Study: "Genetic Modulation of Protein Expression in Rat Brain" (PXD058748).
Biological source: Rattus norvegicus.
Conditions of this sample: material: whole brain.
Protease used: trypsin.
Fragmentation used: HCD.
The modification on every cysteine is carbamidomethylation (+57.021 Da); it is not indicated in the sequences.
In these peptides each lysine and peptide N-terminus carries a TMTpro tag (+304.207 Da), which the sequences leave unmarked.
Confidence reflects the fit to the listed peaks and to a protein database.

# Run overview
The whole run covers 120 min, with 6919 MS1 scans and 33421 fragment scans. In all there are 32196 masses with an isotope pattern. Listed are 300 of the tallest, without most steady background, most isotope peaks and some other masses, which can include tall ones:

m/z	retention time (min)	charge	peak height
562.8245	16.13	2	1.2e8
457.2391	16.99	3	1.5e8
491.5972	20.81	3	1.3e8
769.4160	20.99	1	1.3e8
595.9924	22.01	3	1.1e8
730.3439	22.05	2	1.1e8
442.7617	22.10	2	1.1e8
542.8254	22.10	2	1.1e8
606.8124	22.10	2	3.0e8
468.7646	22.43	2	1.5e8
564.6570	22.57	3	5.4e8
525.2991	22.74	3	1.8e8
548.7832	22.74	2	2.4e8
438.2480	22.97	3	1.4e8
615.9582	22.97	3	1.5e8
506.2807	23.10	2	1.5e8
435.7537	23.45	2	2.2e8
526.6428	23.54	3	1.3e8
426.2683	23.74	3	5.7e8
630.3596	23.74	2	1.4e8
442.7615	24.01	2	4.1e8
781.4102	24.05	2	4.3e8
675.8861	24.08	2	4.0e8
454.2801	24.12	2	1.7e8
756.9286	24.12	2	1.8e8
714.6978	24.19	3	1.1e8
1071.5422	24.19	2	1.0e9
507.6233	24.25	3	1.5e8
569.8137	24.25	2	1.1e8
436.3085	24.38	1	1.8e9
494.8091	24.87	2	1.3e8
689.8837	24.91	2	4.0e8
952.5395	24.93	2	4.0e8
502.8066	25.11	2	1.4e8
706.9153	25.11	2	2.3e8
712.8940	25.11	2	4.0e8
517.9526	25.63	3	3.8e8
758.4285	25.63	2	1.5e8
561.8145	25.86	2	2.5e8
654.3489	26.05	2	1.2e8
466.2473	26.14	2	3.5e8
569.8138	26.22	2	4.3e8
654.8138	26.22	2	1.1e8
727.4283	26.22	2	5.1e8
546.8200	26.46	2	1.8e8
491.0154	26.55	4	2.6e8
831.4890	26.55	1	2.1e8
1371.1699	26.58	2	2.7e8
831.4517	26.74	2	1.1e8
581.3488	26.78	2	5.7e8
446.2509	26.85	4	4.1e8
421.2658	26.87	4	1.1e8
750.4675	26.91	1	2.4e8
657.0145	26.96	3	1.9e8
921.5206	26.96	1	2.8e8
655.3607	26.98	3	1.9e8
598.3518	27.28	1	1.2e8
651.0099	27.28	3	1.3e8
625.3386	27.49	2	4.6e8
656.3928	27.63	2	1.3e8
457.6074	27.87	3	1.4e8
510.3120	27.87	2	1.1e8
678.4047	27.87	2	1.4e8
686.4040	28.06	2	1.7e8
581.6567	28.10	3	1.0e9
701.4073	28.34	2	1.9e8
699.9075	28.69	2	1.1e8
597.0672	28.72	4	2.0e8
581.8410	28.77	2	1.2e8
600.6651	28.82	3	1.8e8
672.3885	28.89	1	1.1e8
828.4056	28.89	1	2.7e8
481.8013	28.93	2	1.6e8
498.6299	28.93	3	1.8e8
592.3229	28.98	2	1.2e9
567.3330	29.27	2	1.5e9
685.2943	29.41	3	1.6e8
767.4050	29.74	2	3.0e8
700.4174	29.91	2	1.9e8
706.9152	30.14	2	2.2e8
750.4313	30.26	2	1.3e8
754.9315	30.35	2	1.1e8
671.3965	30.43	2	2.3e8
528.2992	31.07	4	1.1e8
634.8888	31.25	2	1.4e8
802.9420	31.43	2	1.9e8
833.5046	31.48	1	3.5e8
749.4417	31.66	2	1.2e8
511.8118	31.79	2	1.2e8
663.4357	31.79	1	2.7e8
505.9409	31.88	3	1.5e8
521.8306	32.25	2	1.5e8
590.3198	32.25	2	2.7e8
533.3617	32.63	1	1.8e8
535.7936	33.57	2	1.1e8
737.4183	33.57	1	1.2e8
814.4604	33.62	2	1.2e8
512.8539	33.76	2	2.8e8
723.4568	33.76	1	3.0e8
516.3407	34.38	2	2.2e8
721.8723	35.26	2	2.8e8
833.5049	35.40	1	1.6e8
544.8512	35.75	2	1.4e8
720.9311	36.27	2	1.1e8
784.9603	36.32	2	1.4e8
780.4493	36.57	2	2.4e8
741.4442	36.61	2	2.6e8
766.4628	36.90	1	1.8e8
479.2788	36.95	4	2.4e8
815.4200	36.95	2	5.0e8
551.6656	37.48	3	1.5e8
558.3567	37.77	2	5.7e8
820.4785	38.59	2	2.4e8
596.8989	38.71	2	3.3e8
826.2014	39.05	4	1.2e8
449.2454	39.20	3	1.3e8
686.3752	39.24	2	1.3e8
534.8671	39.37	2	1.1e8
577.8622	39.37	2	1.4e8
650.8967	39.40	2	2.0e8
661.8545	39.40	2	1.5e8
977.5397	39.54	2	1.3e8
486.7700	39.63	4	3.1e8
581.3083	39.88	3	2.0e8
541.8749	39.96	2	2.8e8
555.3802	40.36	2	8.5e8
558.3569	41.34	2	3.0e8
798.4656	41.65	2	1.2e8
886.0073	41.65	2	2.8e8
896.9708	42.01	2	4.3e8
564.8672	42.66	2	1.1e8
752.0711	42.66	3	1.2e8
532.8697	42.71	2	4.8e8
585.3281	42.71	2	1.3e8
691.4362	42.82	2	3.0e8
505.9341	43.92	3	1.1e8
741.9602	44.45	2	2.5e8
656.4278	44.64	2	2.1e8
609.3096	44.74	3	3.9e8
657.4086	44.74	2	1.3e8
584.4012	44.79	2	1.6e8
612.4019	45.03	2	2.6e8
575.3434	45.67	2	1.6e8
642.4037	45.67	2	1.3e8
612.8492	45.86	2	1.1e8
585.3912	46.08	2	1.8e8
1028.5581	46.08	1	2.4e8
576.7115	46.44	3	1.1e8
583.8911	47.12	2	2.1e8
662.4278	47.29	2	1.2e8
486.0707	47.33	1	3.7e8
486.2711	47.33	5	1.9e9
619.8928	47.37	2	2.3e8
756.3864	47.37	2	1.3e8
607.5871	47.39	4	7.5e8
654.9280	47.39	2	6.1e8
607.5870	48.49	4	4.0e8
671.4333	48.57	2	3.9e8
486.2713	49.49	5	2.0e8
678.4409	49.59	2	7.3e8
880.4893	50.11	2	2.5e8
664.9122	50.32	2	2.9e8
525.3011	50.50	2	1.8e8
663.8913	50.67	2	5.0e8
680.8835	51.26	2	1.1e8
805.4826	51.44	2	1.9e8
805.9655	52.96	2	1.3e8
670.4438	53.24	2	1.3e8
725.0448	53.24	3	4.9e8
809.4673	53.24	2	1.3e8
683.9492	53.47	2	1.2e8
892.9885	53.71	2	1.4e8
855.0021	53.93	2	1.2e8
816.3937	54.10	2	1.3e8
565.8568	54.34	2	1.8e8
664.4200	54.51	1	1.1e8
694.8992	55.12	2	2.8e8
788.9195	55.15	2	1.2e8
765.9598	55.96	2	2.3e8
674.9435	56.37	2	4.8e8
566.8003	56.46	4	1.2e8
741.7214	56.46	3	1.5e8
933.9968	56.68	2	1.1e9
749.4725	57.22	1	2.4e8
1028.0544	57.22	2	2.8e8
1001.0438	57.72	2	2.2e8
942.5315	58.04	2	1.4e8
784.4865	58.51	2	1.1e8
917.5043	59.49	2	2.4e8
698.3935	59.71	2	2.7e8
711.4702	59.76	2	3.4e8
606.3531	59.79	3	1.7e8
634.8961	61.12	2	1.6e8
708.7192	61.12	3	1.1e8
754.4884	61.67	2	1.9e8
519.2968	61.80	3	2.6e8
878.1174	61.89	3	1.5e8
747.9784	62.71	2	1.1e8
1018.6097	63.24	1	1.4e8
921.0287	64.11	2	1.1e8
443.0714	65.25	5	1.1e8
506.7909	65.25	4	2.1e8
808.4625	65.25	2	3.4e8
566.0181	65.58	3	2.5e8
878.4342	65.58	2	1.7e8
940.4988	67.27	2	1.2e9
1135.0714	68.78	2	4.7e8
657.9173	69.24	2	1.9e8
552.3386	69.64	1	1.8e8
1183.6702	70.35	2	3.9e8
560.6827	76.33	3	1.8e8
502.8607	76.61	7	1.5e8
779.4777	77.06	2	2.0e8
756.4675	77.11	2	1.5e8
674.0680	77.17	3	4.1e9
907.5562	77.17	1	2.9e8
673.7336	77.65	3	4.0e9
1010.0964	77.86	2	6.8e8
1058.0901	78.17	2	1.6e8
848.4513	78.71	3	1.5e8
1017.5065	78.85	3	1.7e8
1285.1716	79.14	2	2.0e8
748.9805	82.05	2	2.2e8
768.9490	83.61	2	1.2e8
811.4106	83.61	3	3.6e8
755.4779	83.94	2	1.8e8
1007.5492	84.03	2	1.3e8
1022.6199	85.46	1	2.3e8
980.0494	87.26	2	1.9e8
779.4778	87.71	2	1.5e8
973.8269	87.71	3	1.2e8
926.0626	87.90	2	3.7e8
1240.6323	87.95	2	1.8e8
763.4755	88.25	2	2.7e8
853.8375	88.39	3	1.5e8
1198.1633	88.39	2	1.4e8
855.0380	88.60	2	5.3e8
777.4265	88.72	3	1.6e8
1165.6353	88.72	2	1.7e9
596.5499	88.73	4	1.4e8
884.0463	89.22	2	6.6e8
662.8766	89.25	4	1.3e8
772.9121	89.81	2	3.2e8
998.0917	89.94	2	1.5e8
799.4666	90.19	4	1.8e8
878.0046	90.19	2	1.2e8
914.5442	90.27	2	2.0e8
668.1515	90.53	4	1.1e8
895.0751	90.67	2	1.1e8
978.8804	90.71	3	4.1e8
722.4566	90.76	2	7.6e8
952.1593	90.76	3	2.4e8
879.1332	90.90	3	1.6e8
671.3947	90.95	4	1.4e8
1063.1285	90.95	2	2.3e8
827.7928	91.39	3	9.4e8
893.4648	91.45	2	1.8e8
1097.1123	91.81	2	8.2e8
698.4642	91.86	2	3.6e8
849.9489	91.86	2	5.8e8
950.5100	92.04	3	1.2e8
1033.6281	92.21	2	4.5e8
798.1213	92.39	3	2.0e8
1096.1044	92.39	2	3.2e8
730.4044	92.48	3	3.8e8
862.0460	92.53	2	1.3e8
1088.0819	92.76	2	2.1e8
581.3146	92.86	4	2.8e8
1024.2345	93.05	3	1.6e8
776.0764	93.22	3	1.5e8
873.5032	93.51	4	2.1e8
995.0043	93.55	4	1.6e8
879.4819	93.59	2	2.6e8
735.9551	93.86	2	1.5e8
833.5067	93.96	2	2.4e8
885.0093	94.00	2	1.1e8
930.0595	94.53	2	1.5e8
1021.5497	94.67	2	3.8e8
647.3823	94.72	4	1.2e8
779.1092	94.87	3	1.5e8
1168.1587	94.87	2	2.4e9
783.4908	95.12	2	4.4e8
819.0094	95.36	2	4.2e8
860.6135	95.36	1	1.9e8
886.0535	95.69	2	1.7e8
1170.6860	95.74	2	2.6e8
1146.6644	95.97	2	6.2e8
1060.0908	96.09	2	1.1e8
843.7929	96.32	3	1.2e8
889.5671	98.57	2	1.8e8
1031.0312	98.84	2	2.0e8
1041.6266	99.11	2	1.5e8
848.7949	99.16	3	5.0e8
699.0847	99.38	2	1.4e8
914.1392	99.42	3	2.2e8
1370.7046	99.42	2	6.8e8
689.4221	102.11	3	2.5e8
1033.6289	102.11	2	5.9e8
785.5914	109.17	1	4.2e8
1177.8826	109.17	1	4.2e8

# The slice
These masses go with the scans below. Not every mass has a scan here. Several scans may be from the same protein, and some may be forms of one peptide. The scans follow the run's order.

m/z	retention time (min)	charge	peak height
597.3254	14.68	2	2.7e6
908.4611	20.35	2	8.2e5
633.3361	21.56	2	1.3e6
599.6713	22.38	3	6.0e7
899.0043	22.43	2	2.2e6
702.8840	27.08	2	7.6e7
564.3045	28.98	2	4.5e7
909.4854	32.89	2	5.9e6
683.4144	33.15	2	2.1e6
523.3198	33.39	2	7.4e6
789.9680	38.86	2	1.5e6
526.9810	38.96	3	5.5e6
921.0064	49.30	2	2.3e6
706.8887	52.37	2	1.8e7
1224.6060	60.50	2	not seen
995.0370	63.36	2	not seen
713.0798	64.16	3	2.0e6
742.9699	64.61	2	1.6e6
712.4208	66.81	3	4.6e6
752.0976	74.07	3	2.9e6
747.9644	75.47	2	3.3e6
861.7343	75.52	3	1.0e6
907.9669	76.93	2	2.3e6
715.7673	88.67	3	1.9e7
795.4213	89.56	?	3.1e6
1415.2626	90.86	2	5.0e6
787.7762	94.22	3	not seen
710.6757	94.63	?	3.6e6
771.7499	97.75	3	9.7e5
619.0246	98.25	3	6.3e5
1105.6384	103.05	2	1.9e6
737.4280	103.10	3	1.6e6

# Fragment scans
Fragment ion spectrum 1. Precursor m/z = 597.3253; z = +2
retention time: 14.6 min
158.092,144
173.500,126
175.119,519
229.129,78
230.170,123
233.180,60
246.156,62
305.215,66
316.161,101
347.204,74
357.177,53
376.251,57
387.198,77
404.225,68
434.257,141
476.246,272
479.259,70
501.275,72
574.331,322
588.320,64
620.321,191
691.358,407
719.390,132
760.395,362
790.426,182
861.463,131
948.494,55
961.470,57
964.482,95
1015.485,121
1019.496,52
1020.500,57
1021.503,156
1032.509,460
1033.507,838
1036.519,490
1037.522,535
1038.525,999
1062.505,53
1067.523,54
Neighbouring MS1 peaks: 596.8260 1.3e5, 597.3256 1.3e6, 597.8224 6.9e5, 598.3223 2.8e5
Best hit: EGEAVASAR
Probability correct: 99%
Alternatives: -
From: Ecotropic viral integration site 5-like (Evi5l, A0A0G2K1A4)
Identified fragments: 175.119 [y1] | 246.156 [y2] | 404.225 [y4] | 574.331 [y6] | 760.395 [y8] | 434.257 [b1] | 620.321 [b3] | 691.358 [b4] | 790.426 [b5] | 861.463 [b6] | 948.494 [b7] | 158.092 [y1-NH3] | 229.129 [y2-NH3] | 316.161 [y3-NH3] | 387.198 [y4-NH3] | 588.320 [parent-H2O++] | 357.177 [internal GEAV] | 305.215 [intact tag]

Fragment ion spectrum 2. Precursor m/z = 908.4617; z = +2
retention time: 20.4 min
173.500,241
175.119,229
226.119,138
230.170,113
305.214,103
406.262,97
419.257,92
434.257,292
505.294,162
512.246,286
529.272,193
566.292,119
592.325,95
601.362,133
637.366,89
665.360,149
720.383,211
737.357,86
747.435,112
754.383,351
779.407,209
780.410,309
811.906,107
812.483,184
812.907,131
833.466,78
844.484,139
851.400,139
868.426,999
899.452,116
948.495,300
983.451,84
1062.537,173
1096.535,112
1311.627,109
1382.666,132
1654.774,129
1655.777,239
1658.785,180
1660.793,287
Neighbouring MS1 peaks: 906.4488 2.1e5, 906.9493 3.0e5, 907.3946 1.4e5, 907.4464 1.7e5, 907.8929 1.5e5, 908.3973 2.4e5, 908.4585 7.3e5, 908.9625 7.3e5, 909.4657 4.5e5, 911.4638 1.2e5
Best hit: EASQIDNPQPQER
Probability correct: 99%
Alternatives: -
From: Capping protein inhibiting regulator of actin dynamics (Cracd, A0ABK0LCY4)
Identified fragments: 175.119 [y1] | 529.272 [y4] | 754.383 [y6] | 868.426 [y7] | 983.451 [y8] | 1096.535 [y9] | 1311.627 [y11] | 1382.666 [y12] | 434.257 [b1] | 505.294 [b2] | 592.325 [b3] | 720.383 [b4] | 833.466 [b5] | 948.495 [b6] | 1062.537 [b7] | 512.246 [y4-NH3] | 737.357 [y6-NH3] | 851.400 [y7-NH3] | 406.262 [a1] | 899.452 [parent-H2O++] | 226.119 [internal PQ] | 305.214 [intact tag]

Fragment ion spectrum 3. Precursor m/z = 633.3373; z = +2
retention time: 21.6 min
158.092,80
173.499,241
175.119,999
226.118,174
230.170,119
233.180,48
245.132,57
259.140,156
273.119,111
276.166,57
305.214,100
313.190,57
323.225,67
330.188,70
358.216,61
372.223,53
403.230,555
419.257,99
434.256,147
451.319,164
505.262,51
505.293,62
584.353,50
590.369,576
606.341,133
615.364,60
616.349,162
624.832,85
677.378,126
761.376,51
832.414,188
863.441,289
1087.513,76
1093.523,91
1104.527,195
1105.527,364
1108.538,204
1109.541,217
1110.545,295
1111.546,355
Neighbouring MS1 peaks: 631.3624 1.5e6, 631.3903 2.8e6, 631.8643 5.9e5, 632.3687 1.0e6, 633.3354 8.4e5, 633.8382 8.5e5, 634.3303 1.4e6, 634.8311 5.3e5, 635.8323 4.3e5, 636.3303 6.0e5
Best hit: EATAADIDR
Probability correct: 99%
Alternatives: -
From: Capping protein inhibiting regulator of actin dynamics (Cracd, A0ABK0LCY4)
Identified fragments: 175.119 [y1] | 403.230 [y3] | 761.376 [y7] | 832.414 [y8] | 434.256 [b1] | 505.293 [b2] | 606.341 [b3] | 677.378 [b4] | 863.441 [b6] | 158.092 [y1-NH3] | 273.119 [y2-NH3] | 305.214 [intact tag]

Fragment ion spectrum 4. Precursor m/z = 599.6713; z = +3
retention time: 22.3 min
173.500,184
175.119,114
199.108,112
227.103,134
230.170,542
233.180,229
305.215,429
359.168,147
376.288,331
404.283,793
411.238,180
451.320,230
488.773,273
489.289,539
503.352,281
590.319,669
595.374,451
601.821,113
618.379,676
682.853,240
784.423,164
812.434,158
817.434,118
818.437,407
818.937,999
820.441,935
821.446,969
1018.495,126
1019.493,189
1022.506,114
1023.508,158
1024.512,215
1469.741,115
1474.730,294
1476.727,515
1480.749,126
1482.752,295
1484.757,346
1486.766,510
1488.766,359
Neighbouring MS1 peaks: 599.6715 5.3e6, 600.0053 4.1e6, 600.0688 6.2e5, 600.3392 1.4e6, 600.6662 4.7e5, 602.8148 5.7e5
Best hit: VVDSDRPEGSK
Probability correct: 99%
Alternatives: -
From: Cadherin-13 (Cdh13, F1M7X3)
Identified fragments: 451.320 [y1] | 595.374 [y3] | 411.238 [y5++] | 489.289 [y6++] | 590.319 [y8++] | 404.283 [b1] | 503.352 [b2] | 618.379 [b3] | 820.441 [b5] | 488.773 [b6++] | 601.821 [b8++] | 376.288 [a1] | 359.168 [internal SDR] | 305.215 [intact tag] | 821.446 [b5 isotope]

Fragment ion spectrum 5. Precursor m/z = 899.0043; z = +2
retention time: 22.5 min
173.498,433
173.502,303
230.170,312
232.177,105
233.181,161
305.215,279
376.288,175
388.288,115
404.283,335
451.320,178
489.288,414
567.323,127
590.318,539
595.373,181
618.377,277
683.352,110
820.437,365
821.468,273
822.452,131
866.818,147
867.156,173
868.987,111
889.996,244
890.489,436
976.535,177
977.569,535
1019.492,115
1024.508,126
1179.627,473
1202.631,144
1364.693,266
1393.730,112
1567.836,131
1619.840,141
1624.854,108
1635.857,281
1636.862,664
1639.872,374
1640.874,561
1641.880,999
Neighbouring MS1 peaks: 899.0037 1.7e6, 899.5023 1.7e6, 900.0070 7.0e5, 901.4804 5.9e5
Same neutral mass as scan 4, in a different charge state and at about the same time. The peaks in common include scan 4's b1, b3, b5, y1, y3, y6++ and y8++.
Best hit: VVDSDRPEGSK
Probability correct: 99%
Alternatives: -
From: Cadherin-13 (Cdh13, F1M7X3)
Identified fragments: 451.320 [y1] | 595.373 [y3] | 821.468 [y5] | 977.569 [y6] | 489.288 [y6++] | 1179.627 [y8] | 590.318 [y8++] | 1393.730 [y10] | 404.283 [b1] | 618.377 [b3] | 820.437 [b5] | 976.535 [b6] | 1202.631 [b8] | 376.288 [a1] | 889.996 [parent-H2O++] | 890.489 [parent-NH3++] | 305.215 [intact tag]

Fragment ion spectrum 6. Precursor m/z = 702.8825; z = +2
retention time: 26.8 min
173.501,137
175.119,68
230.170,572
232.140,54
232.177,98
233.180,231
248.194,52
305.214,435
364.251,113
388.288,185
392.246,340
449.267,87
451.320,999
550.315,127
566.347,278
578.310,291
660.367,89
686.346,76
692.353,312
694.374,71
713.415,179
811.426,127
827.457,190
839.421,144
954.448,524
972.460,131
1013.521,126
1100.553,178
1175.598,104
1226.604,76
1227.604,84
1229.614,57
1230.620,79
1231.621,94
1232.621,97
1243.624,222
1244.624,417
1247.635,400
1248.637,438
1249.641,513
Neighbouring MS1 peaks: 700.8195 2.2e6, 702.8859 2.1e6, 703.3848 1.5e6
Best hit: SGENFDK
Probability correct: 99%
Alternatives: -
From: Protein kinase C gamma type (Prkcg, P63319)
Identified fragments: 451.320 [y1] | 566.347 [y2] | 713.415 [y3] | 827.457 [y4] | 1013.521 [y6] | 392.246 [b1] | 449.267 [b2] | 578.310 [b3] | 692.353 [b4] | 839.421 [b5] | 954.448 [b6] | 364.251 [a1] | 550.315 [a3] | 811.426 [a5] | 694.374 [parent-NH3++] | 305.214 [intact tag]

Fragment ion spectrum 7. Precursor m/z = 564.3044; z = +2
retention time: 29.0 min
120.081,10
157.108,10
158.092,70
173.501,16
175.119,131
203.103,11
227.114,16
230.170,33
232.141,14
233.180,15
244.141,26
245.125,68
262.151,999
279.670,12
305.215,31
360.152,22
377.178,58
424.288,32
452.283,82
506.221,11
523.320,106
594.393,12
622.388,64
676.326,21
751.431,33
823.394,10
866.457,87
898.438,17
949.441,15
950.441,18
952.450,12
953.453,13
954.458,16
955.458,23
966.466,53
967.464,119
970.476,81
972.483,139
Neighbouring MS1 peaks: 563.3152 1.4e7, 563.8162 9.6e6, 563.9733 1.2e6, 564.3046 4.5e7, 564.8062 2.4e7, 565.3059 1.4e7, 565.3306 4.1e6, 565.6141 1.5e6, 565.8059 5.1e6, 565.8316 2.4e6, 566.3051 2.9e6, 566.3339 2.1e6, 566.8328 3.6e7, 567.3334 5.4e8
Best hit: FAVEDSR
Probability correct: 99%
Alternatives: -
From: Tenascin-R (Tnr, Q05546)
Identified fragments: 175.119 [y1] | 262.151 [y2] | 377.178 [y3] | 506.221 [y4] | 676.326 [y6] | 452.283 [b1] | 523.320 [b2] | 622.388 [b3] | 751.431 [b4] | 866.457 [b5] | 157.108 [y1-H2O] | 158.092 [y1-NH3] | 244.141 [y2-H2O] | 245.125 [y2-NH3] | 360.152 [y3-NH3] | 424.288 [a1] | 594.393 [a3] | 120.081 [immonium F] | 305.215 [intact tag]

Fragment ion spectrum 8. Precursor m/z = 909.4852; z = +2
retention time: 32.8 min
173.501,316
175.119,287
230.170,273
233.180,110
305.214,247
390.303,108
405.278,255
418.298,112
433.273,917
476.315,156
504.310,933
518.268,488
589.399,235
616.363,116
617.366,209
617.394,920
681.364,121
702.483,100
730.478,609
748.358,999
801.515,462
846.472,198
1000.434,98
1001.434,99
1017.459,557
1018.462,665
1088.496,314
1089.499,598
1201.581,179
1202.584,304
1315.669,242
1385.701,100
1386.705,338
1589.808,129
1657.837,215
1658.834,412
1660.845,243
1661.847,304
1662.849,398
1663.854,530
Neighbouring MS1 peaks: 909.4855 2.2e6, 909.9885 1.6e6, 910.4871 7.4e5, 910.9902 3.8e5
Best hit: QALIAPGDTESQQR
Probability correct: 99%
Alternatives: -
From: Talin 2 (Tln2, D3ZA84)
Identified fragments: 175.119 [y1] | 518.268 [y4] | 748.358 [y6] | 1017.459 [y9] | 1088.496 [y10] | 1201.581 [y11] | 1385.701 [y13] | 433.273 [b1] | 504.310 [b2] | 617.394 [b3] | 730.478 [b4] | 801.515 [b5] | 1000.434 [y9-NH3] | 405.278 [a1] | 476.315 [a2] | 589.399 [a3] | 702.483 [a4] | 305.214 [intact tag] | 1001.434 [y9-NH3 isotope] | 1018.462 [y9 isotope]

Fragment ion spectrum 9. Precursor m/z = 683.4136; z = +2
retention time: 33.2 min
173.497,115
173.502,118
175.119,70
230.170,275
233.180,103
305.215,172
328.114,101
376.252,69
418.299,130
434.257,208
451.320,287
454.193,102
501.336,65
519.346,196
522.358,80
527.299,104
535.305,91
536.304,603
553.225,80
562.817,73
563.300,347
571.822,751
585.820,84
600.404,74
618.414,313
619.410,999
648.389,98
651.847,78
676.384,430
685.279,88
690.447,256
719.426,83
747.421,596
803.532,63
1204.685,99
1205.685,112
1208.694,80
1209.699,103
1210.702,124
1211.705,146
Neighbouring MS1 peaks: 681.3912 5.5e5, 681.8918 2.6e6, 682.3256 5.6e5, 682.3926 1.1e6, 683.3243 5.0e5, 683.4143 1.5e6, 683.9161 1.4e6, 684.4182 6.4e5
Best hit: EELAPAK
Probability correct: 99%
Alternatives: -
From: Apoptotic chromatin condensation inducer in the nucleus (Acin1, E9PST5)
Identified fragments: 451.320 [y1] | 522.358 [y2] | 619.410 [y3] | 690.447 [y4] | 803.532 [y5] | 434.257 [b1] | 563.300 [b2] | 676.384 [b3] | 747.421 [b4] | 535.305 [a2] | 648.389 [a3] | 719.426 [a4] | 305.215 [intact tag]

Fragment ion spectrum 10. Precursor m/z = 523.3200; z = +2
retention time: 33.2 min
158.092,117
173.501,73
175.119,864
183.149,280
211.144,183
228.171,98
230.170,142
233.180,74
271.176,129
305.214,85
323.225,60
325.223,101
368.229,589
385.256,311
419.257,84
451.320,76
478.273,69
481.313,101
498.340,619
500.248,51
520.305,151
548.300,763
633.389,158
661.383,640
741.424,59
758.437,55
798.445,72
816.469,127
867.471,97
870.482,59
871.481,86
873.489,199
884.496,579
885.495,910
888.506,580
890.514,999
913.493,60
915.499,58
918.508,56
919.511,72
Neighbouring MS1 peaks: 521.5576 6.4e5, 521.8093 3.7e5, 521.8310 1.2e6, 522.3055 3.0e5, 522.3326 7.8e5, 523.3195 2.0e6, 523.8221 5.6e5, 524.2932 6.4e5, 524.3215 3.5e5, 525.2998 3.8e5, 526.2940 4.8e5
Best hit: GGELPLR
Probability correct: 98%
Alternatives: -
From: Type-1 angiotensin II receptor-associated protein (Agtrap, Q642A2)
Identified fragments: 175.119 [y1] | 385.256 [y3] | 498.340 [y4] | 419.257 [b2] | 548.300 [b3] | 661.383 [b4] | 758.437 [b5] | 158.092 [y1-NH3] | 271.176 [y2-NH3] | 368.229 [y3-NH3] | 481.313 [y4-NH3] | 520.305 [a3] | 633.389 [a4] | 183.149 [internal LP-CO] | 211.144 [internal LP] | 305.214 [intact tag]

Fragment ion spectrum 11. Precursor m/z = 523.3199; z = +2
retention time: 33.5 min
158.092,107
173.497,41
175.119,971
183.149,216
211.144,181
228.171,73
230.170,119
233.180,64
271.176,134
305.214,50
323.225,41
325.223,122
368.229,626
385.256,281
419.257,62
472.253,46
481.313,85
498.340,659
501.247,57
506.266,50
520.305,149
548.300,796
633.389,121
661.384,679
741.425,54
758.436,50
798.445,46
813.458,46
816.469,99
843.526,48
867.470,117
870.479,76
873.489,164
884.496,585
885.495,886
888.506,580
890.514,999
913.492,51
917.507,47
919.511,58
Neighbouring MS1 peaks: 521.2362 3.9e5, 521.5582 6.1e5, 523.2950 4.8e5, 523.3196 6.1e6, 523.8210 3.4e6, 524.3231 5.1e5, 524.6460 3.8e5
Same precursor as scan 10 and at about the same time. The peaks in common include scan 10's b2, b3, b4, b5, y1, y3 and y4.
Best hit: GGELPLR
Probability correct: 99%
Alternatives: -
From: Type-1 angiotensin II receptor-associated protein (Agtrap, Q642A2)
Identified fragments: 175.119 [y1] | 385.256 [y3] | 498.340 [y4] | 419.257 [b2] | 548.300 [b3] | 661.384 [b4] | 758.436 [b5] | 158.092 [y1-NH3] | 271.176 [y2-NH3] | 368.229 [y3-NH3] | 481.313 [y4-NH3] | 520.305 [a3] | 633.389 [a4] | 183.149 [internal LP-CO] | 211.144 [internal LP] | 305.214 [intact tag]

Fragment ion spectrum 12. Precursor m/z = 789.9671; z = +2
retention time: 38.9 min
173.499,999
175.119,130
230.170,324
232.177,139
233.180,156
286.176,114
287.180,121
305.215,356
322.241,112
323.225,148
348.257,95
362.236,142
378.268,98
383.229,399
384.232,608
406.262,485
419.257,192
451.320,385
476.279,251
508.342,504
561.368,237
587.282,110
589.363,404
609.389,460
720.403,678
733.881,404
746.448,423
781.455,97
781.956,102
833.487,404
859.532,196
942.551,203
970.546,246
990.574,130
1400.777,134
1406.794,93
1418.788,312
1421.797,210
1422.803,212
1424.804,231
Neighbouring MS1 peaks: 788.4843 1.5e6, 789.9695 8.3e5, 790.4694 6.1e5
Best hit: NGLMLHTGK
Probability correct: 99%
Alternatives: -
From: Neurexin-1 (Nrxn1, Q63372) (or a close relative)
Identified fragments: 451.320 [y1] | 508.342 [y2] | 609.389 [y3] | 746.448 [y4] | 859.532 [y5] | 990.574 [y6] | 419.257 [b1] | 476.279 [b2] | 589.363 [b3] | 720.403 [b4] | 833.487 [b5] | 970.546 [b6] | 561.368 [a3] | 942.551 [a6] | 781.455 [parent-NH3++] | 305.215 [intact tag] | 781.956 [parent-NH3++ isotope]

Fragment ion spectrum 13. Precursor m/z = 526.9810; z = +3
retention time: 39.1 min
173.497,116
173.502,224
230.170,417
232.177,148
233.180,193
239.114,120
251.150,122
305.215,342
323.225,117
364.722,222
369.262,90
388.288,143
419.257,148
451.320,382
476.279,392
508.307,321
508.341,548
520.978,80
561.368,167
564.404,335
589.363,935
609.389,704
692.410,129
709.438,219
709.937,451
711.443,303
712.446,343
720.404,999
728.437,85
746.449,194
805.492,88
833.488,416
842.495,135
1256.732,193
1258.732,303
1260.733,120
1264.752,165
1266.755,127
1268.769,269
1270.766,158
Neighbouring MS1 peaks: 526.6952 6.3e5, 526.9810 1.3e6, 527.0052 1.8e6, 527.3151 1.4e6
Same neutral mass as scan 12, at another charge and at about the same time. Shared peaks include scan 12's b2, b3, b4, b5, y1, y2, y3 and y4.
Best hit: NGLMLHTGK
Probability correct: 99%
Alternatives: -
From: Neurexin-1 (Nrxn1, Q63372) (or a close relative)
Identified fragments: 451.320 [y1] | 508.341 [y2] | 609.389 [y3] | 746.449 [y4] | 419.257 [b1] | 476.279 [b2] | 589.363 [b3] | 720.404 [b4] | 833.488 [b5] | 728.437 [y4-H2O] | 364.722 [y4-H2O++] | 561.368 [a3] | 692.410 [a4] | 805.492 [a5] | 520.978 [parent-H2O+++] | 239.114 [internal HT] | 251.150 [internal LH] | 305.215 [intact tag]

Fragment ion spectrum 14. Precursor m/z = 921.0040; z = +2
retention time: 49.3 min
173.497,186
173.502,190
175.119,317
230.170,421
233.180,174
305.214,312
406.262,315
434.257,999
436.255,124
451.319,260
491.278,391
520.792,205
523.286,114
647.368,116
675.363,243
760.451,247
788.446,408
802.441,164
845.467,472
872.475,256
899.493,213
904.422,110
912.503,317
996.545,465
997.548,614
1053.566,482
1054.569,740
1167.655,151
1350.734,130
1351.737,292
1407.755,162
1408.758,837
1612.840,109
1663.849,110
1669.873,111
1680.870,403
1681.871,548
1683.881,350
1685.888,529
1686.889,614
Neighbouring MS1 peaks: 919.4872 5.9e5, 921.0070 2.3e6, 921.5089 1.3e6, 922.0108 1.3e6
Best hit: EGPSLGPPPAASTLSR
Probability correct: 99%
Alternatives: -
From: E3 ubiquitin-protein ligase BRE1B (Rnf40, Q8CJB9)
Identified fragments: 175.119 [y1] | 802.441 [y8] | 899.493 [y9] | 996.545 [y10] | 1053.566 [y11] | 1350.734 [y14] | 1407.755 [y15] | 434.257 [b1] | 491.278 [b2] | 675.363 [b4] | 788.446 [b5] | 845.467 [b6] | 406.262 [a1] | 647.368 [a4] | 760.451 [a5] | 305.214 [intact tag]

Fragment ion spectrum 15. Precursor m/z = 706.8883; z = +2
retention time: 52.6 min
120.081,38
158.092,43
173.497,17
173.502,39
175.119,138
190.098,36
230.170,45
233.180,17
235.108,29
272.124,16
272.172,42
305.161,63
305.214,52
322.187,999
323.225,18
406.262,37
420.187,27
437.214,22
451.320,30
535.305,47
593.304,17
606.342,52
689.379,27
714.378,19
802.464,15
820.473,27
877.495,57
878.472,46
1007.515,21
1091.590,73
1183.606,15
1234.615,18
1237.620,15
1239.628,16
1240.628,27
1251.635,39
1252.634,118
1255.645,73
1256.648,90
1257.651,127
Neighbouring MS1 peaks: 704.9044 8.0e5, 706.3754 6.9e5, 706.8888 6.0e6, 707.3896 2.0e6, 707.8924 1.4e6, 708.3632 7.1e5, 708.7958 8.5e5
Best hit: TEATIGVDFR
Probability correct: 99%
Alternatives: -
From: small monomeric GTPase (Rab33a, D3ZCU8)
Identified fragments: 175.119 [y1] | 322.187 [y2] | 437.214 [y3] | 593.304 [y5] | 878.472 [y8] | 1007.515 [y9] | 406.262 [b1] | 535.305 [b2] | 606.342 [b3] | 820.473 [b5] | 877.495 [b6] | 1091.590 [b8] | 158.092 [y1-NH3] | 305.161 [y2-NH3] | 420.187 [y3-NH3] | 689.379 [b4-H2O] | 802.464 [b5-H2O] | 272.124 [internal GVD] | 120.081 [immonium F] | 305.214 [intact tag]

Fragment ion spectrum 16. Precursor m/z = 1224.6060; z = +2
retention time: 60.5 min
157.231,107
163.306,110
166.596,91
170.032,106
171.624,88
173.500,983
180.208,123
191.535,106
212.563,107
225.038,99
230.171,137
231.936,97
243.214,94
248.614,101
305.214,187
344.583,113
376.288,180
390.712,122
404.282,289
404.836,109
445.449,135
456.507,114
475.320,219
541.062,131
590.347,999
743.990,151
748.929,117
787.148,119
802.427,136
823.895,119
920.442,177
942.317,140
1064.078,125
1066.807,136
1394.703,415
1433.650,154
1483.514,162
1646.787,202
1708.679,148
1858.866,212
Best hit: VADPDHDHTGFLTEYVATR
Probability correct: 90%
Alternatives: -
From: Mitogen-activated protein kinase 1 (Mapk1, P63086)
Identified fragments: 1394.703 [y12] | 1646.787 [y14] | 823.895 [y14++] | 1858.866 [y16] | 404.282 [b1] | 475.320 [b2] | 590.347 [b3] | 802.427 [b5] | 920.442 [b14++] | 376.288 [a1] | 305.214 [intact tag]

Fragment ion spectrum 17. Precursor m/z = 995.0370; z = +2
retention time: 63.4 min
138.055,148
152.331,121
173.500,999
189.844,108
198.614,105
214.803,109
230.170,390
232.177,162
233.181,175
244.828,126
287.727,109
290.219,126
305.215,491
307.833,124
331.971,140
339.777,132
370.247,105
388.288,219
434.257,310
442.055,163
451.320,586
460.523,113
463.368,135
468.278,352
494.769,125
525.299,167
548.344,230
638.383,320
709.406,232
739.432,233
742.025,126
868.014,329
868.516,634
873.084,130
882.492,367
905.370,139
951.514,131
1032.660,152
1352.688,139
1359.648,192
Best hit: YGLTPDTLDEEK
Probability correct: 99%
Alternatives: -
From: Teneurin-2 (Tenm2, Q9R1K2)
Identified fragments: 451.320 [y1] | 709.406 [y3] | 468.278 [b1] | 525.299 [b2] | 638.383 [b3] | 739.432 [b4] | 951.514 [b6] | 305.215 [intact tag]

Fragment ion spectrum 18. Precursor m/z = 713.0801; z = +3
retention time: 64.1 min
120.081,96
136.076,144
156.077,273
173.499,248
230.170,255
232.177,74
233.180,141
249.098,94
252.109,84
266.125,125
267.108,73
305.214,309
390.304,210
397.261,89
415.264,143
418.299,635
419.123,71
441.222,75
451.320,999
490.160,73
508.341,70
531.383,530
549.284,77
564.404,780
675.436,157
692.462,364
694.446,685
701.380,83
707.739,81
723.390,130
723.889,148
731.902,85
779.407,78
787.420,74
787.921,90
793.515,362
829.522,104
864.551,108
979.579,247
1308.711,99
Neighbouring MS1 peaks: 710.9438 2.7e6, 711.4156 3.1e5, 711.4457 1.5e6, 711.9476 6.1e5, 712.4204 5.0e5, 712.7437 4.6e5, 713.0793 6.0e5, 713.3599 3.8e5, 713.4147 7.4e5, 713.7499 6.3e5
Best hit: LLYVADTNNHQIK
Probability correct: 99%
Alternatives: -
From: NHL repeat containing 2 (Nhlrc2, A0ABK0M4I3)
Identified fragments: 451.320 [y1] | 564.404 [y2] | 692.462 [y3] | 829.522 [y4] | 415.264 [y4++] | 418.299 [b1] | 531.383 [b2] | 694.446 [b3] | 793.515 [b4] | 864.551 [b5] | 979.579 [b6] | 1308.711 [b9] | 723.390 [b10++] | 787.420 [b11++] | 675.436 [y3-NH3] | 390.304 [a1] | 252.109 [internal NH] | 266.125 [internal HQ] | 136.076 [immonium Y] | 305.214 [intact tag] | 723.889 [b10++ isotope] | 787.921 [b11++ isotope]

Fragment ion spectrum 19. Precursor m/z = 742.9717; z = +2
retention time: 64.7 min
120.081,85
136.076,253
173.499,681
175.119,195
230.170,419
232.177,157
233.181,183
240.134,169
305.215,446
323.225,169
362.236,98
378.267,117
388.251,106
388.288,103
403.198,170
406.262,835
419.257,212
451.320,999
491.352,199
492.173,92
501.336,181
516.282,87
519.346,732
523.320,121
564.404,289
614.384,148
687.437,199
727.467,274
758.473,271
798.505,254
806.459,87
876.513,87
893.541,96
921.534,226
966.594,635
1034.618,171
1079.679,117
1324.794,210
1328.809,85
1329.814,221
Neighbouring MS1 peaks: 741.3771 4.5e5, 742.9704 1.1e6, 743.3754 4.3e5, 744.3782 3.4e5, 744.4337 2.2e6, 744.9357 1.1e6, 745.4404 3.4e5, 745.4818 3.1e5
Best hit: TLPAAYIK
Probability correct: 99%
Alternatives: -
From: Regulating synaptic membrane exocytosis protein 4 (Rims4, Q8CIX1)
Identified fragments: 451.320 [y1] | 564.404 [y2] | 727.467 [y3] | 798.505 [y4] | 966.594 [y6] | 1079.679 [y7] | 406.262 [b1] | 519.346 [b2] | 687.437 [b4] | 758.473 [b5] | 921.534 [b6] | 1034.618 [b7] | 501.336 [b2-H2O] | 378.267 [a1] | 491.352 [a2] | 893.541 [a6] | 240.134 [internal PAA] | 403.198 [internal PAAY] | 516.282 [internal PAAYI] | 136.076 [immonium Y] | 305.215 [intact tag]

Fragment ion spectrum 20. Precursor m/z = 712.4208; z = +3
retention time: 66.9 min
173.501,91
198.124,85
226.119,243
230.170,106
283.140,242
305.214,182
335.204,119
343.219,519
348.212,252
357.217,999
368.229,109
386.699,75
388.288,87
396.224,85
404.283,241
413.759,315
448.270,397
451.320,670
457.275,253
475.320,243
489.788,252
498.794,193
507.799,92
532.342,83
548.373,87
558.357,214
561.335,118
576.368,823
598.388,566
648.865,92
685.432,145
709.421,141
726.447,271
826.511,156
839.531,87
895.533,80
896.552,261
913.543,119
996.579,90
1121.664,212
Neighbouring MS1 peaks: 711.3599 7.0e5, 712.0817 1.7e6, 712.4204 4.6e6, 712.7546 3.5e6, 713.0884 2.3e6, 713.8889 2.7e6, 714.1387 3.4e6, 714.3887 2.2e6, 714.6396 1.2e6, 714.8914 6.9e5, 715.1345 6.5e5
Best hit: VATHLSTPQGLQFK
Probability correct: 99%
Alternatives: -
From: Tenascin-R (Tnr, Q05546)
Identified fragments: 451.320 [y1] | 598.388 [y2] | 726.447 [y3] | 839.531 [y4] | 896.552 [y5] | 1121.664 [y7] | 561.335 [y7++] | 404.283 [b1] | 475.320 [b2] | 576.368 [b3] | 357.217 [b4++] | 826.511 [b5] | 413.759 [b5++] | 913.543 [b6] | 457.275 [b6++] | 507.799 [b7++] | 648.865 [b10++] | 709.421 [y3-NH3] | 558.357 [b3-H2O] | 348.212 [b4-H2O++] | 895.533 [b6-H2O] | 448.270 [b6-H2O++] | 996.579 [b7-H2O] | 498.794 [b7-H2O++] | 548.373 [a3] | 198.124 [internal PQ-CO] | 226.119 [internal PQ] | 283.140 [internal PQG] | 396.224 [internal PQGL] | 305.214 [intact tag]

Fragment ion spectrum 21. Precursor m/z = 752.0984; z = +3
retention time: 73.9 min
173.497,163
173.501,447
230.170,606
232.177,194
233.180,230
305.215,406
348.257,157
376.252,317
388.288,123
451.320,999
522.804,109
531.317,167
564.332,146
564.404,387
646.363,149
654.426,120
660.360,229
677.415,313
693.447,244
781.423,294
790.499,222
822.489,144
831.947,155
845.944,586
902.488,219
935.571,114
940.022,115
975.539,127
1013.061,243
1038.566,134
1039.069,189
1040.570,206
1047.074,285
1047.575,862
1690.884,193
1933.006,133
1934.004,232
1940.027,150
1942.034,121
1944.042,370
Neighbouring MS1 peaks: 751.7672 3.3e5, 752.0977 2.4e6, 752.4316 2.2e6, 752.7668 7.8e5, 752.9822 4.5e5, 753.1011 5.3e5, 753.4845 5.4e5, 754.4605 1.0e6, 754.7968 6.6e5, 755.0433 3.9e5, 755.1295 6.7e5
Best hit: ASTLLRDEELEEIK
Probability correct: 99%
Alternatives: -
From: Calcineurin B homologous protein 1 (Chp1, P61023)
Identified fragments: 451.320 [y1] | 564.404 [y2] | 693.447 [y3] | 822.489 [y4] | 935.571 [y5] | 940.022 [y13++] | 376.252 [b1] | 564.332 [b3] | 677.415 [b4] | 790.499 [b5] | 531.317 [b7++] | 660.360 [b9++] | 781.423 [b11++] | 1690.884 [b12] | 845.944 [b12++] | 902.488 [b13++] | 522.804 [b7-NH3++] | 348.257 [a1] | 305.215 [intact tag]

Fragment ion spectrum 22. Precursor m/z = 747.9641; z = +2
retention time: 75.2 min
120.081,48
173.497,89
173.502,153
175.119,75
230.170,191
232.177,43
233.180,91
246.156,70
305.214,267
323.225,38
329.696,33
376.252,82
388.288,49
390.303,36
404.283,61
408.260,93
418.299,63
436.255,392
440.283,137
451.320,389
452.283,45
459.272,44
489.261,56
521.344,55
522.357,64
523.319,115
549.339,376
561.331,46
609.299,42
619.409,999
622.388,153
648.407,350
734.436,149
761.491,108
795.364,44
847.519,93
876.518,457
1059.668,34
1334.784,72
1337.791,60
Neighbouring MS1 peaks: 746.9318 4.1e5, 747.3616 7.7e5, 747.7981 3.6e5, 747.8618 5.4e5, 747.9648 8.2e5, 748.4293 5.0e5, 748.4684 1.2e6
Best hit: MLVIDPAK
Probability correct: 99%
Alternatives: -
From: Mitogen-activated protein kinase 10 (Mapk10, P49187)
Identified fragments: 451.320 [y1] | 522.357 [y2] | 619.409 [y3] | 734.436 [y4] | 847.519 [y5] | 1059.668 [y7] | 436.255 [b1] | 549.339 [b2] | 648.407 [b3] | 761.491 [b4] | 876.518 [b5] | 408.260 [a1] | 521.344 [a2] | 305.214 [intact tag]

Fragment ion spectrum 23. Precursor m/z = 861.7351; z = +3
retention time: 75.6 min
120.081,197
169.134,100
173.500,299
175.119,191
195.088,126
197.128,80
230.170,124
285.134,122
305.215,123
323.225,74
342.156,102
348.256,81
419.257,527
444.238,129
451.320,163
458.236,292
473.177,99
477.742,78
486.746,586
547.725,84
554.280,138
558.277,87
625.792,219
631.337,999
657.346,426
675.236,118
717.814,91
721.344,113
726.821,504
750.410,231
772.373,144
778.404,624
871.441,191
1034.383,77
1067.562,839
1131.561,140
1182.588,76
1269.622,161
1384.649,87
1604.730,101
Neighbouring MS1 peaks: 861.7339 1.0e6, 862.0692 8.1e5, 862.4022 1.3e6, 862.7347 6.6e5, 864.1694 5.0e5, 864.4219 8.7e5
Best hit: NPDFHGYDSDPVVDVWNM[+15.9949]R
Probability correct: 98%
Alternatives: -
From: NADH dehydrogenase [ubiquinone] 1 beta subcomplex subunit 11, mitochondrial (Ndufb11, A6JZT7)
Identified fragments: 175.119 [y1] | 721.344 [y5] | 1131.561 [y9] | 419.257 [b1] | 631.337 [b3] | 778.404 [b4] | 458.236 [b5++] | 486.746 [b6++] | 625.792 [b8++] | 726.821 [b10++] | 558.277 [y4-CH4SO] | 657.346 [y5-CH4SO] | 772.373 [y6-CH4SO] | 871.441 [y7-CH4SO] | 1067.562 [y9-CH4SO] | 1182.588 [y10-CH4SO] | 1269.622 [y11-CH4SO] | 1384.649 [y12-CH4SO] | 1604.730 [y14-CH4SO] | 477.742 [b6-H2O++] | 717.814 [b10-H2O++] | 750.410 [a4] | 169.134 [internal PV-CO] | 195.088 [internal HG] | 197.128 [internal PV] | 285.134 [internal FH] | 342.156 [internal FHG] | 473.177 [internal HGYD] | 120.081 [immonium F] | 305.215 [intact tag]

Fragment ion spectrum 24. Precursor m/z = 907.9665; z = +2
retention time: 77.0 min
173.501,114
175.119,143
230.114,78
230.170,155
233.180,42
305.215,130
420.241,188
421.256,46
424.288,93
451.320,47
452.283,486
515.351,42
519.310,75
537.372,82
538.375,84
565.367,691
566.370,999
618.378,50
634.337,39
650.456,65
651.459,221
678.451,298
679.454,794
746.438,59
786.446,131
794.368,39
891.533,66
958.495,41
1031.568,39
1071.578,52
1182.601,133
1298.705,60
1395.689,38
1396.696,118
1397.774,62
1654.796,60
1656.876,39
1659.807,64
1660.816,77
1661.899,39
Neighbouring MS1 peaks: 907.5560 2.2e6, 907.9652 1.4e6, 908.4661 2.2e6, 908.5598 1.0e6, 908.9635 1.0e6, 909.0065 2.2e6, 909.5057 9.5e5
Best hit: DVDCVLTTGEVFR
Probability correct: 90%
Alternatives: -
From: Cytosolic iron-sulfur assembly component 3 (Ciao3, Q5BK18)
Identified fragments: 175.119 [y1] | 421.256 [y3] | 1395.689 [y12] | 420.241 [b1] | 519.310 [b2] | 634.337 [b3] | 794.368 [b4] | 305.215 [intact tag]

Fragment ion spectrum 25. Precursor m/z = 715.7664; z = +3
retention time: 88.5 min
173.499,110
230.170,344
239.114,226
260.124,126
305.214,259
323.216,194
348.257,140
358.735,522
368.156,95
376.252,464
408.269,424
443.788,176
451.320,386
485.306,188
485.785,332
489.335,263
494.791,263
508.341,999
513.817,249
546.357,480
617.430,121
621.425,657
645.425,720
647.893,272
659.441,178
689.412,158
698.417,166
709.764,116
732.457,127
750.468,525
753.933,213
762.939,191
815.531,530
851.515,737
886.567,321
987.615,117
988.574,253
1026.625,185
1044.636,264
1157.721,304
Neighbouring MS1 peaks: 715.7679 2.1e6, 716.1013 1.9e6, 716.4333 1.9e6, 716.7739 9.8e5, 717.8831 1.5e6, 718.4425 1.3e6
Best hit: ALGVAVATGLHTELGK
Probability correct: 99%
Alternatives: -
From: Sarcoplasmic/endoplasmic reticulum calcium ATPase 3 (Atp2a3, P18596)
Identified fragments: 451.320 [y1] | 508.341 [y2] | 621.425 [y3] | 750.468 [y4] | 851.515 [y5] | 988.574 [y6] | 494.791 [y6++] | 376.252 [b1] | 489.335 [b2] | 546.357 [b3] | 645.425 [b4] | 815.531 [b6] | 886.567 [b7] | 987.615 [b8] | 1044.636 [b9] | 1157.721 [b10] | 647.893 [b11++] | 698.417 [b12++] | 762.939 [b13++] | 732.457 [y4-H2O] | 485.785 [y6-H2O++] | 1026.625 [b9-H2O] | 689.412 [b12-H2O++] | 753.933 [b13-H2O++] | 348.257 [a1] | 617.430 [a4] | 709.764 [parent-H2O+++] | 239.114 [internal HT] | 368.156 [internal HTE] | 305.214 [intact tag]

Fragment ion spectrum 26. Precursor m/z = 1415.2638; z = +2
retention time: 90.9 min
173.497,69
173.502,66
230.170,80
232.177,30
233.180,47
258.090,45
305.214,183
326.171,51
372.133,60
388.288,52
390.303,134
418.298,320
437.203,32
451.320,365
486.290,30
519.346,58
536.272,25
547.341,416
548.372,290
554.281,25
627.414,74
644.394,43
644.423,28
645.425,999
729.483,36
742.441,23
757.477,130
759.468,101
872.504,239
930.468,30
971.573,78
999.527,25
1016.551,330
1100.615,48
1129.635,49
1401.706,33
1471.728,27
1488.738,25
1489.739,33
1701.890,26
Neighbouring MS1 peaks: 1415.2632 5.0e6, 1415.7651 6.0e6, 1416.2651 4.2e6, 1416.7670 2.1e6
Best hit: IEPIDVEEGDSIVLPCNPPK
Probability correct: 99%
Alternatives: -
From: Neural cell adhesion molecule L1-like protein (Chl1, M0RC17)
Identified fragments: 451.320 [y1] | 548.372 [y2] | 645.425 [y3] | 759.468 [y4] | 1016.551 [y6] | 1129.635 [y7] | 418.298 [b1] | 547.341 [b2] | 644.394 [b3] | 757.477 [b4] | 872.504 [b5] | 971.573 [b6] | 1100.615 [b7] | 1401.706 [b10] | 1488.738 [b11] | 627.414 [y3-H2O] | 742.441 [y4-NH3] | 999.527 [y6-NH3] | 390.303 [a1] | 519.346 [a2] | 729.483 [a4] | 258.090 [internal PC] | 326.171 [internal PID] | 372.133 [internal PCN] | 554.281 [internal PIDVE] | 305.214 [intact tag] | 1489.739 [b11 isotope]

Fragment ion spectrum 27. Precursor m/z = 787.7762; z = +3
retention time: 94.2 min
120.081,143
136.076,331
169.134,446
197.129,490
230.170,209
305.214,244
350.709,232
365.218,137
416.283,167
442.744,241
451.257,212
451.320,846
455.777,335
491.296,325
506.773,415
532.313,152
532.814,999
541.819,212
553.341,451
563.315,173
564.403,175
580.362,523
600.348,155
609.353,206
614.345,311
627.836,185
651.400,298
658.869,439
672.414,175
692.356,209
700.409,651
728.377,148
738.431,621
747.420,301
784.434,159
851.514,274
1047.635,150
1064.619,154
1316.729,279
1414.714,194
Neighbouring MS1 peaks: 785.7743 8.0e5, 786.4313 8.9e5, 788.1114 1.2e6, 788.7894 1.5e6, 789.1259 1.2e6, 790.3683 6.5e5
Best hit: EIAEHQLEEALETLK
Probability correct: 99%
Alternatives: -
From: BICD cargo adaptor 1 (Bicd1, A0A8I5ZKI9)
Identified fragments: 451.320 [y1] | 564.403 [y2] | 747.420 [b4] | 442.744 [b5++] | 506.773 [b6++] | 563.315 [b7++] | 627.836 [b8++] | 692.356 [b9++] | 305.214 [intact tag]

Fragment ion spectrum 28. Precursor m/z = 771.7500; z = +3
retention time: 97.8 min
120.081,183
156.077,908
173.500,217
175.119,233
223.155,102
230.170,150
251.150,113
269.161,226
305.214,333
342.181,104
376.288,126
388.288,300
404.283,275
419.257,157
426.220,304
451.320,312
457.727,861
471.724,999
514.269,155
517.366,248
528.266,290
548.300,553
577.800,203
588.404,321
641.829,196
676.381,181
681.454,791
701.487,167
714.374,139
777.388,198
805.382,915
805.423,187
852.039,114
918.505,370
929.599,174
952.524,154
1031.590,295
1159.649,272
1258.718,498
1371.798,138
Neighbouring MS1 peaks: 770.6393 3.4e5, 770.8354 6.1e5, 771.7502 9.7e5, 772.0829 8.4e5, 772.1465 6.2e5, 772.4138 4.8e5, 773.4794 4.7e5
Best hit: NEPCHIVQILEIMSAVR
Probability correct: 99%
Alternatives: -
From: Deoxyribonuclease TATDN1 (Tatdn1, A0A8I6AHP3)
Identified fragments: 175.119 [y1] | 676.381 [y6] | 805.423 [y7] | 918.505 [y8] | 1031.590 [y9] | 1159.649 [y10] | 1258.718 [y11] | 1371.798 [y12] | 419.257 [b1] | 548.300 [b2] | 805.382 [b4] | 471.724 [b5++] | 528.266 [b6++] | 577.800 [b7++] | 641.829 [b8++] | 777.388 [a4] | 223.155 [internal HI-CO] | 251.150 [internal HI] | 305.214 [intact tag]

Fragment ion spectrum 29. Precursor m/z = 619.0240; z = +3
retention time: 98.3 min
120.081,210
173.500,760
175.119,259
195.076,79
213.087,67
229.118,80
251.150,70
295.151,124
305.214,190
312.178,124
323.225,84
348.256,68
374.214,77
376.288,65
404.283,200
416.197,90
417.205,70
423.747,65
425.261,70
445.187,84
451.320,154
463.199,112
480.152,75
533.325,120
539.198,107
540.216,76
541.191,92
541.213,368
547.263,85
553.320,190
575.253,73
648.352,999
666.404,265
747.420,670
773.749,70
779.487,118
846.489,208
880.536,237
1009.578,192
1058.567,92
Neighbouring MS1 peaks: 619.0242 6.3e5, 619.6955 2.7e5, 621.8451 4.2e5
Best hit: VEDVVETLLQLHR
Probability correct: 99%
Alternatives: -
From: Neutral sphingomyelinase activation associated factor (Nsmaf, A0ABK0KZI8)
Identified fragments: 175.119 [y1] | 312.178 [y2] | 425.261 [y3] | 553.320 [y4] | 666.404 [y5] | 779.487 [y6] | 880.536 [y7] | 1009.578 [y8] | 404.283 [b1] | 533.325 [b2] | 648.352 [b3] | 747.420 [b4] | 846.489 [b5] | 295.151 [y2-NH3] | 1058.567 [b7-H2O] | 376.288 [a1] | 229.118 [internal VE] | 251.150 [internal LH] | 305.214 [intact tag]

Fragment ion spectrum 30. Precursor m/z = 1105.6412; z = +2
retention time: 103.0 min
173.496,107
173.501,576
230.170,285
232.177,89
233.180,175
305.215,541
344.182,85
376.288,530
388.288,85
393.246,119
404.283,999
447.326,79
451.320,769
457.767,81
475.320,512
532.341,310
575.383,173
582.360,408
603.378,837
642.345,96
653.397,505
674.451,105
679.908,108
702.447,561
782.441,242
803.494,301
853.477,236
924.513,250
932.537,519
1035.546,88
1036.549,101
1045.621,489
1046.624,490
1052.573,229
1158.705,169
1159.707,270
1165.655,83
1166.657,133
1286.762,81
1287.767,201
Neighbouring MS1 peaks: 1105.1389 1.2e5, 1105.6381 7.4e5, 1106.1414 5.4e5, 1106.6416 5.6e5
Best hit: VAGAVTELIQAAEAMK
Probability correct: 99%
Alternatives: -
From: Talin 2 (Tln2, D3ZA84)
Identified fragments: 451.320 [y1] | 582.360 [y2] | 653.397 [y3] | 782.441 [y4] | 853.477 [y5] | 924.513 [y6] | 1052.573 [y7] | 1165.655 [y8] | 404.283 [b1] | 475.320 [b2] | 532.341 [b3] | 603.378 [b4] | 702.447 [b5] | 803.494 [b6] | 932.537 [b7] | 1045.621 [b8] | 1158.705 [b9] | 1286.762 [b10] | 1035.546 [y7-NH3] | 376.288 [a1] | 447.326 [a2] | 575.383 [a4] | 674.451 [a5] | 344.182 [internal TEL] | 305.215 [intact tag] | 1036.549 [y7-NH3 isotope] | 1046.624 [b8 isotope]

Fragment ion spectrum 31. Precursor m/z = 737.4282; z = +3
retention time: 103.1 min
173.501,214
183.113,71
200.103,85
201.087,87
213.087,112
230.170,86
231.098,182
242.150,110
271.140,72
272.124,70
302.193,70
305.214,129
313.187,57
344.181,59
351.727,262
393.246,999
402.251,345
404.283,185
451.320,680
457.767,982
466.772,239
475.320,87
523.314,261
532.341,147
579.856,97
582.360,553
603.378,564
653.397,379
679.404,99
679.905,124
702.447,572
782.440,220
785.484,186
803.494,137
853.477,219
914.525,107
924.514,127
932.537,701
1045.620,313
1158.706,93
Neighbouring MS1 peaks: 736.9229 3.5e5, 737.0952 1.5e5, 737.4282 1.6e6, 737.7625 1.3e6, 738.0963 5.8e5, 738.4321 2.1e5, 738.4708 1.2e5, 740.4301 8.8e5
The same neutral mass as scan 30, in a different charge state and at about the same time. Shared peaks include that scan's b8, b9, y1, y2, y3, y4, y5 and y6.
Best hit: VAGAVTELIQAAEAMK
Probability correct: 99%
Alternatives: -
From: Talin 2 (Tln2, D3ZA84)
Identified fragments: 451.320 [y1] | 582.360 [y2] | 653.397 [y3] | 782.440 [y4] | 853.477 [y5] | 924.514 [y6] | 404.283 [b1] | 475.320 [b2] | 532.341 [b3] | 603.378 [b4] | 702.447 [b5] | 803.494 [b6] | 932.537 [b7] | 1045.620 [b8] | 1158.706 [b9] | 785.484 [b6-H2O] | 914.525 [b7-H2O] | 200.103 [internal QA] | 201.087 [internal AE] | 213.087 [internal TE-H2O] | 231.098 [internal TE] | 242.150 [internal IQ] | 271.140 [internal QAA] | 272.124 [internal AAE] | 313.187 [internal IQA] | 344.181 [internal TEL] | 305.214 [intact tag]

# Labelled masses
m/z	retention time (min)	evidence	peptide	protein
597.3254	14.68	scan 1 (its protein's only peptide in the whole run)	EGEAVASAR	Evi5l (rests on one peptide)
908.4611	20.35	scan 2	EASQIDNPQPQER	Cracd
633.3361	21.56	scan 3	EATAADIDR	Cracd
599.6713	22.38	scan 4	VVDSDRPEGSK	Cdh13
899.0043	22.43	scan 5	VVDSDRPEGSK	Cdh13
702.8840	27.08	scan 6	SGENFDK	Prkcg
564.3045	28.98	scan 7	FAVEDSR	Tnr
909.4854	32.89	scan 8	QALIAPGDTESQQR	Tln2
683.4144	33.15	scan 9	EELAPAK	Acin1
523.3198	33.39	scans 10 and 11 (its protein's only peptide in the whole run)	GGELPLR	Agtrap (rests on one peptide)
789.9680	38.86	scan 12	NGLMLHTGK	Nrxn1 (or a close relative)
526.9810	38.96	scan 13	NGLMLHTGK	Nrxn1 (or a close relative)
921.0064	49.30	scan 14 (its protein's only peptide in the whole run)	EGPSLGPPPAASTLSR	Rnf40 (rests on one peptide)
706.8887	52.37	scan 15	TEATIGVDFR	Rab33a
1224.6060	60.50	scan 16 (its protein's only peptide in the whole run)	VADPDHDHTGFLTEYVATR	Mapk1 (rests on one peptide)
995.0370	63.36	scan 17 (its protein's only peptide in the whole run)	YGLTPDTLDEEK	Tenm2 (rests on one peptide)
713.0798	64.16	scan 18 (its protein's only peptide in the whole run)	LLYVADTNNHQIK	Nhlrc2 (rests on one peptide)
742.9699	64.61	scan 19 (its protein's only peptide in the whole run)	TLPAAYIK	Rims4 (rests on one peptide)
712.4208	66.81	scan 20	VATHLSTPQGLQFK	Tnr
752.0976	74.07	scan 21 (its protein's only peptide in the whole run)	ASTLLRDEELEEIK	Chp1 (rests on one peptide)
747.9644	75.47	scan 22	MLVIDPAK	Mapk10
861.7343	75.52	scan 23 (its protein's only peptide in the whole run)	NPDFHGYDSDPVVDVWNM[+15.9949]R	Ndufb11 (rests on one peptide)
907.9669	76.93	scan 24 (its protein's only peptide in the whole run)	DVDCVLTTGEVFR	Ciao3 (rests on one peptide)
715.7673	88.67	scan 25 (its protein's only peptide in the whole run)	ALGVAVATGLHTELGK	Atp2a3 (rests on one peptide)
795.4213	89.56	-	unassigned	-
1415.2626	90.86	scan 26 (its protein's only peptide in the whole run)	IEPIDVEEGDSIVLPCNPPK	Chl1 (rests on one peptide)
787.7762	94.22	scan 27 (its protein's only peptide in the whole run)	EIAEHQLEEALETLK	Bicd1 (rests on one peptide)
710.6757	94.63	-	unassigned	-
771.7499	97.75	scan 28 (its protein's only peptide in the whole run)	NEPCHIVQILEIMSAVR	Tatdn1 (rests on one peptide)
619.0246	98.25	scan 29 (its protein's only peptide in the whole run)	VEDVVETLLQLHR	Nsmaf (rests on one peptide)
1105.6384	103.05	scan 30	VAGAVTELIQAAEAMK	Tln2
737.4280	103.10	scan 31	VAGAVTELIQAAEAMK	Tln2

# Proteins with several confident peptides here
- Scans 2 and 3: 2 peptides of Capping protein inhibiting regulator of actin dynamics (Cracd, A0ABK0LCY4). These scans cover residues 602-614 and 626-634 of its 1336 residues.
- Scans 7 and 20: 2 peptides of Tenascin-R (Tnr, Q05546). These scans cover residues 410-423 and 1242-1248 of its 1356 residues.
- Scans 8, 30 and 31: 2 peptides of Talin 2 (Tln2, D3ZA84). These scans cover residues 1175-1188 and 2279-2294 of its 2559 residues.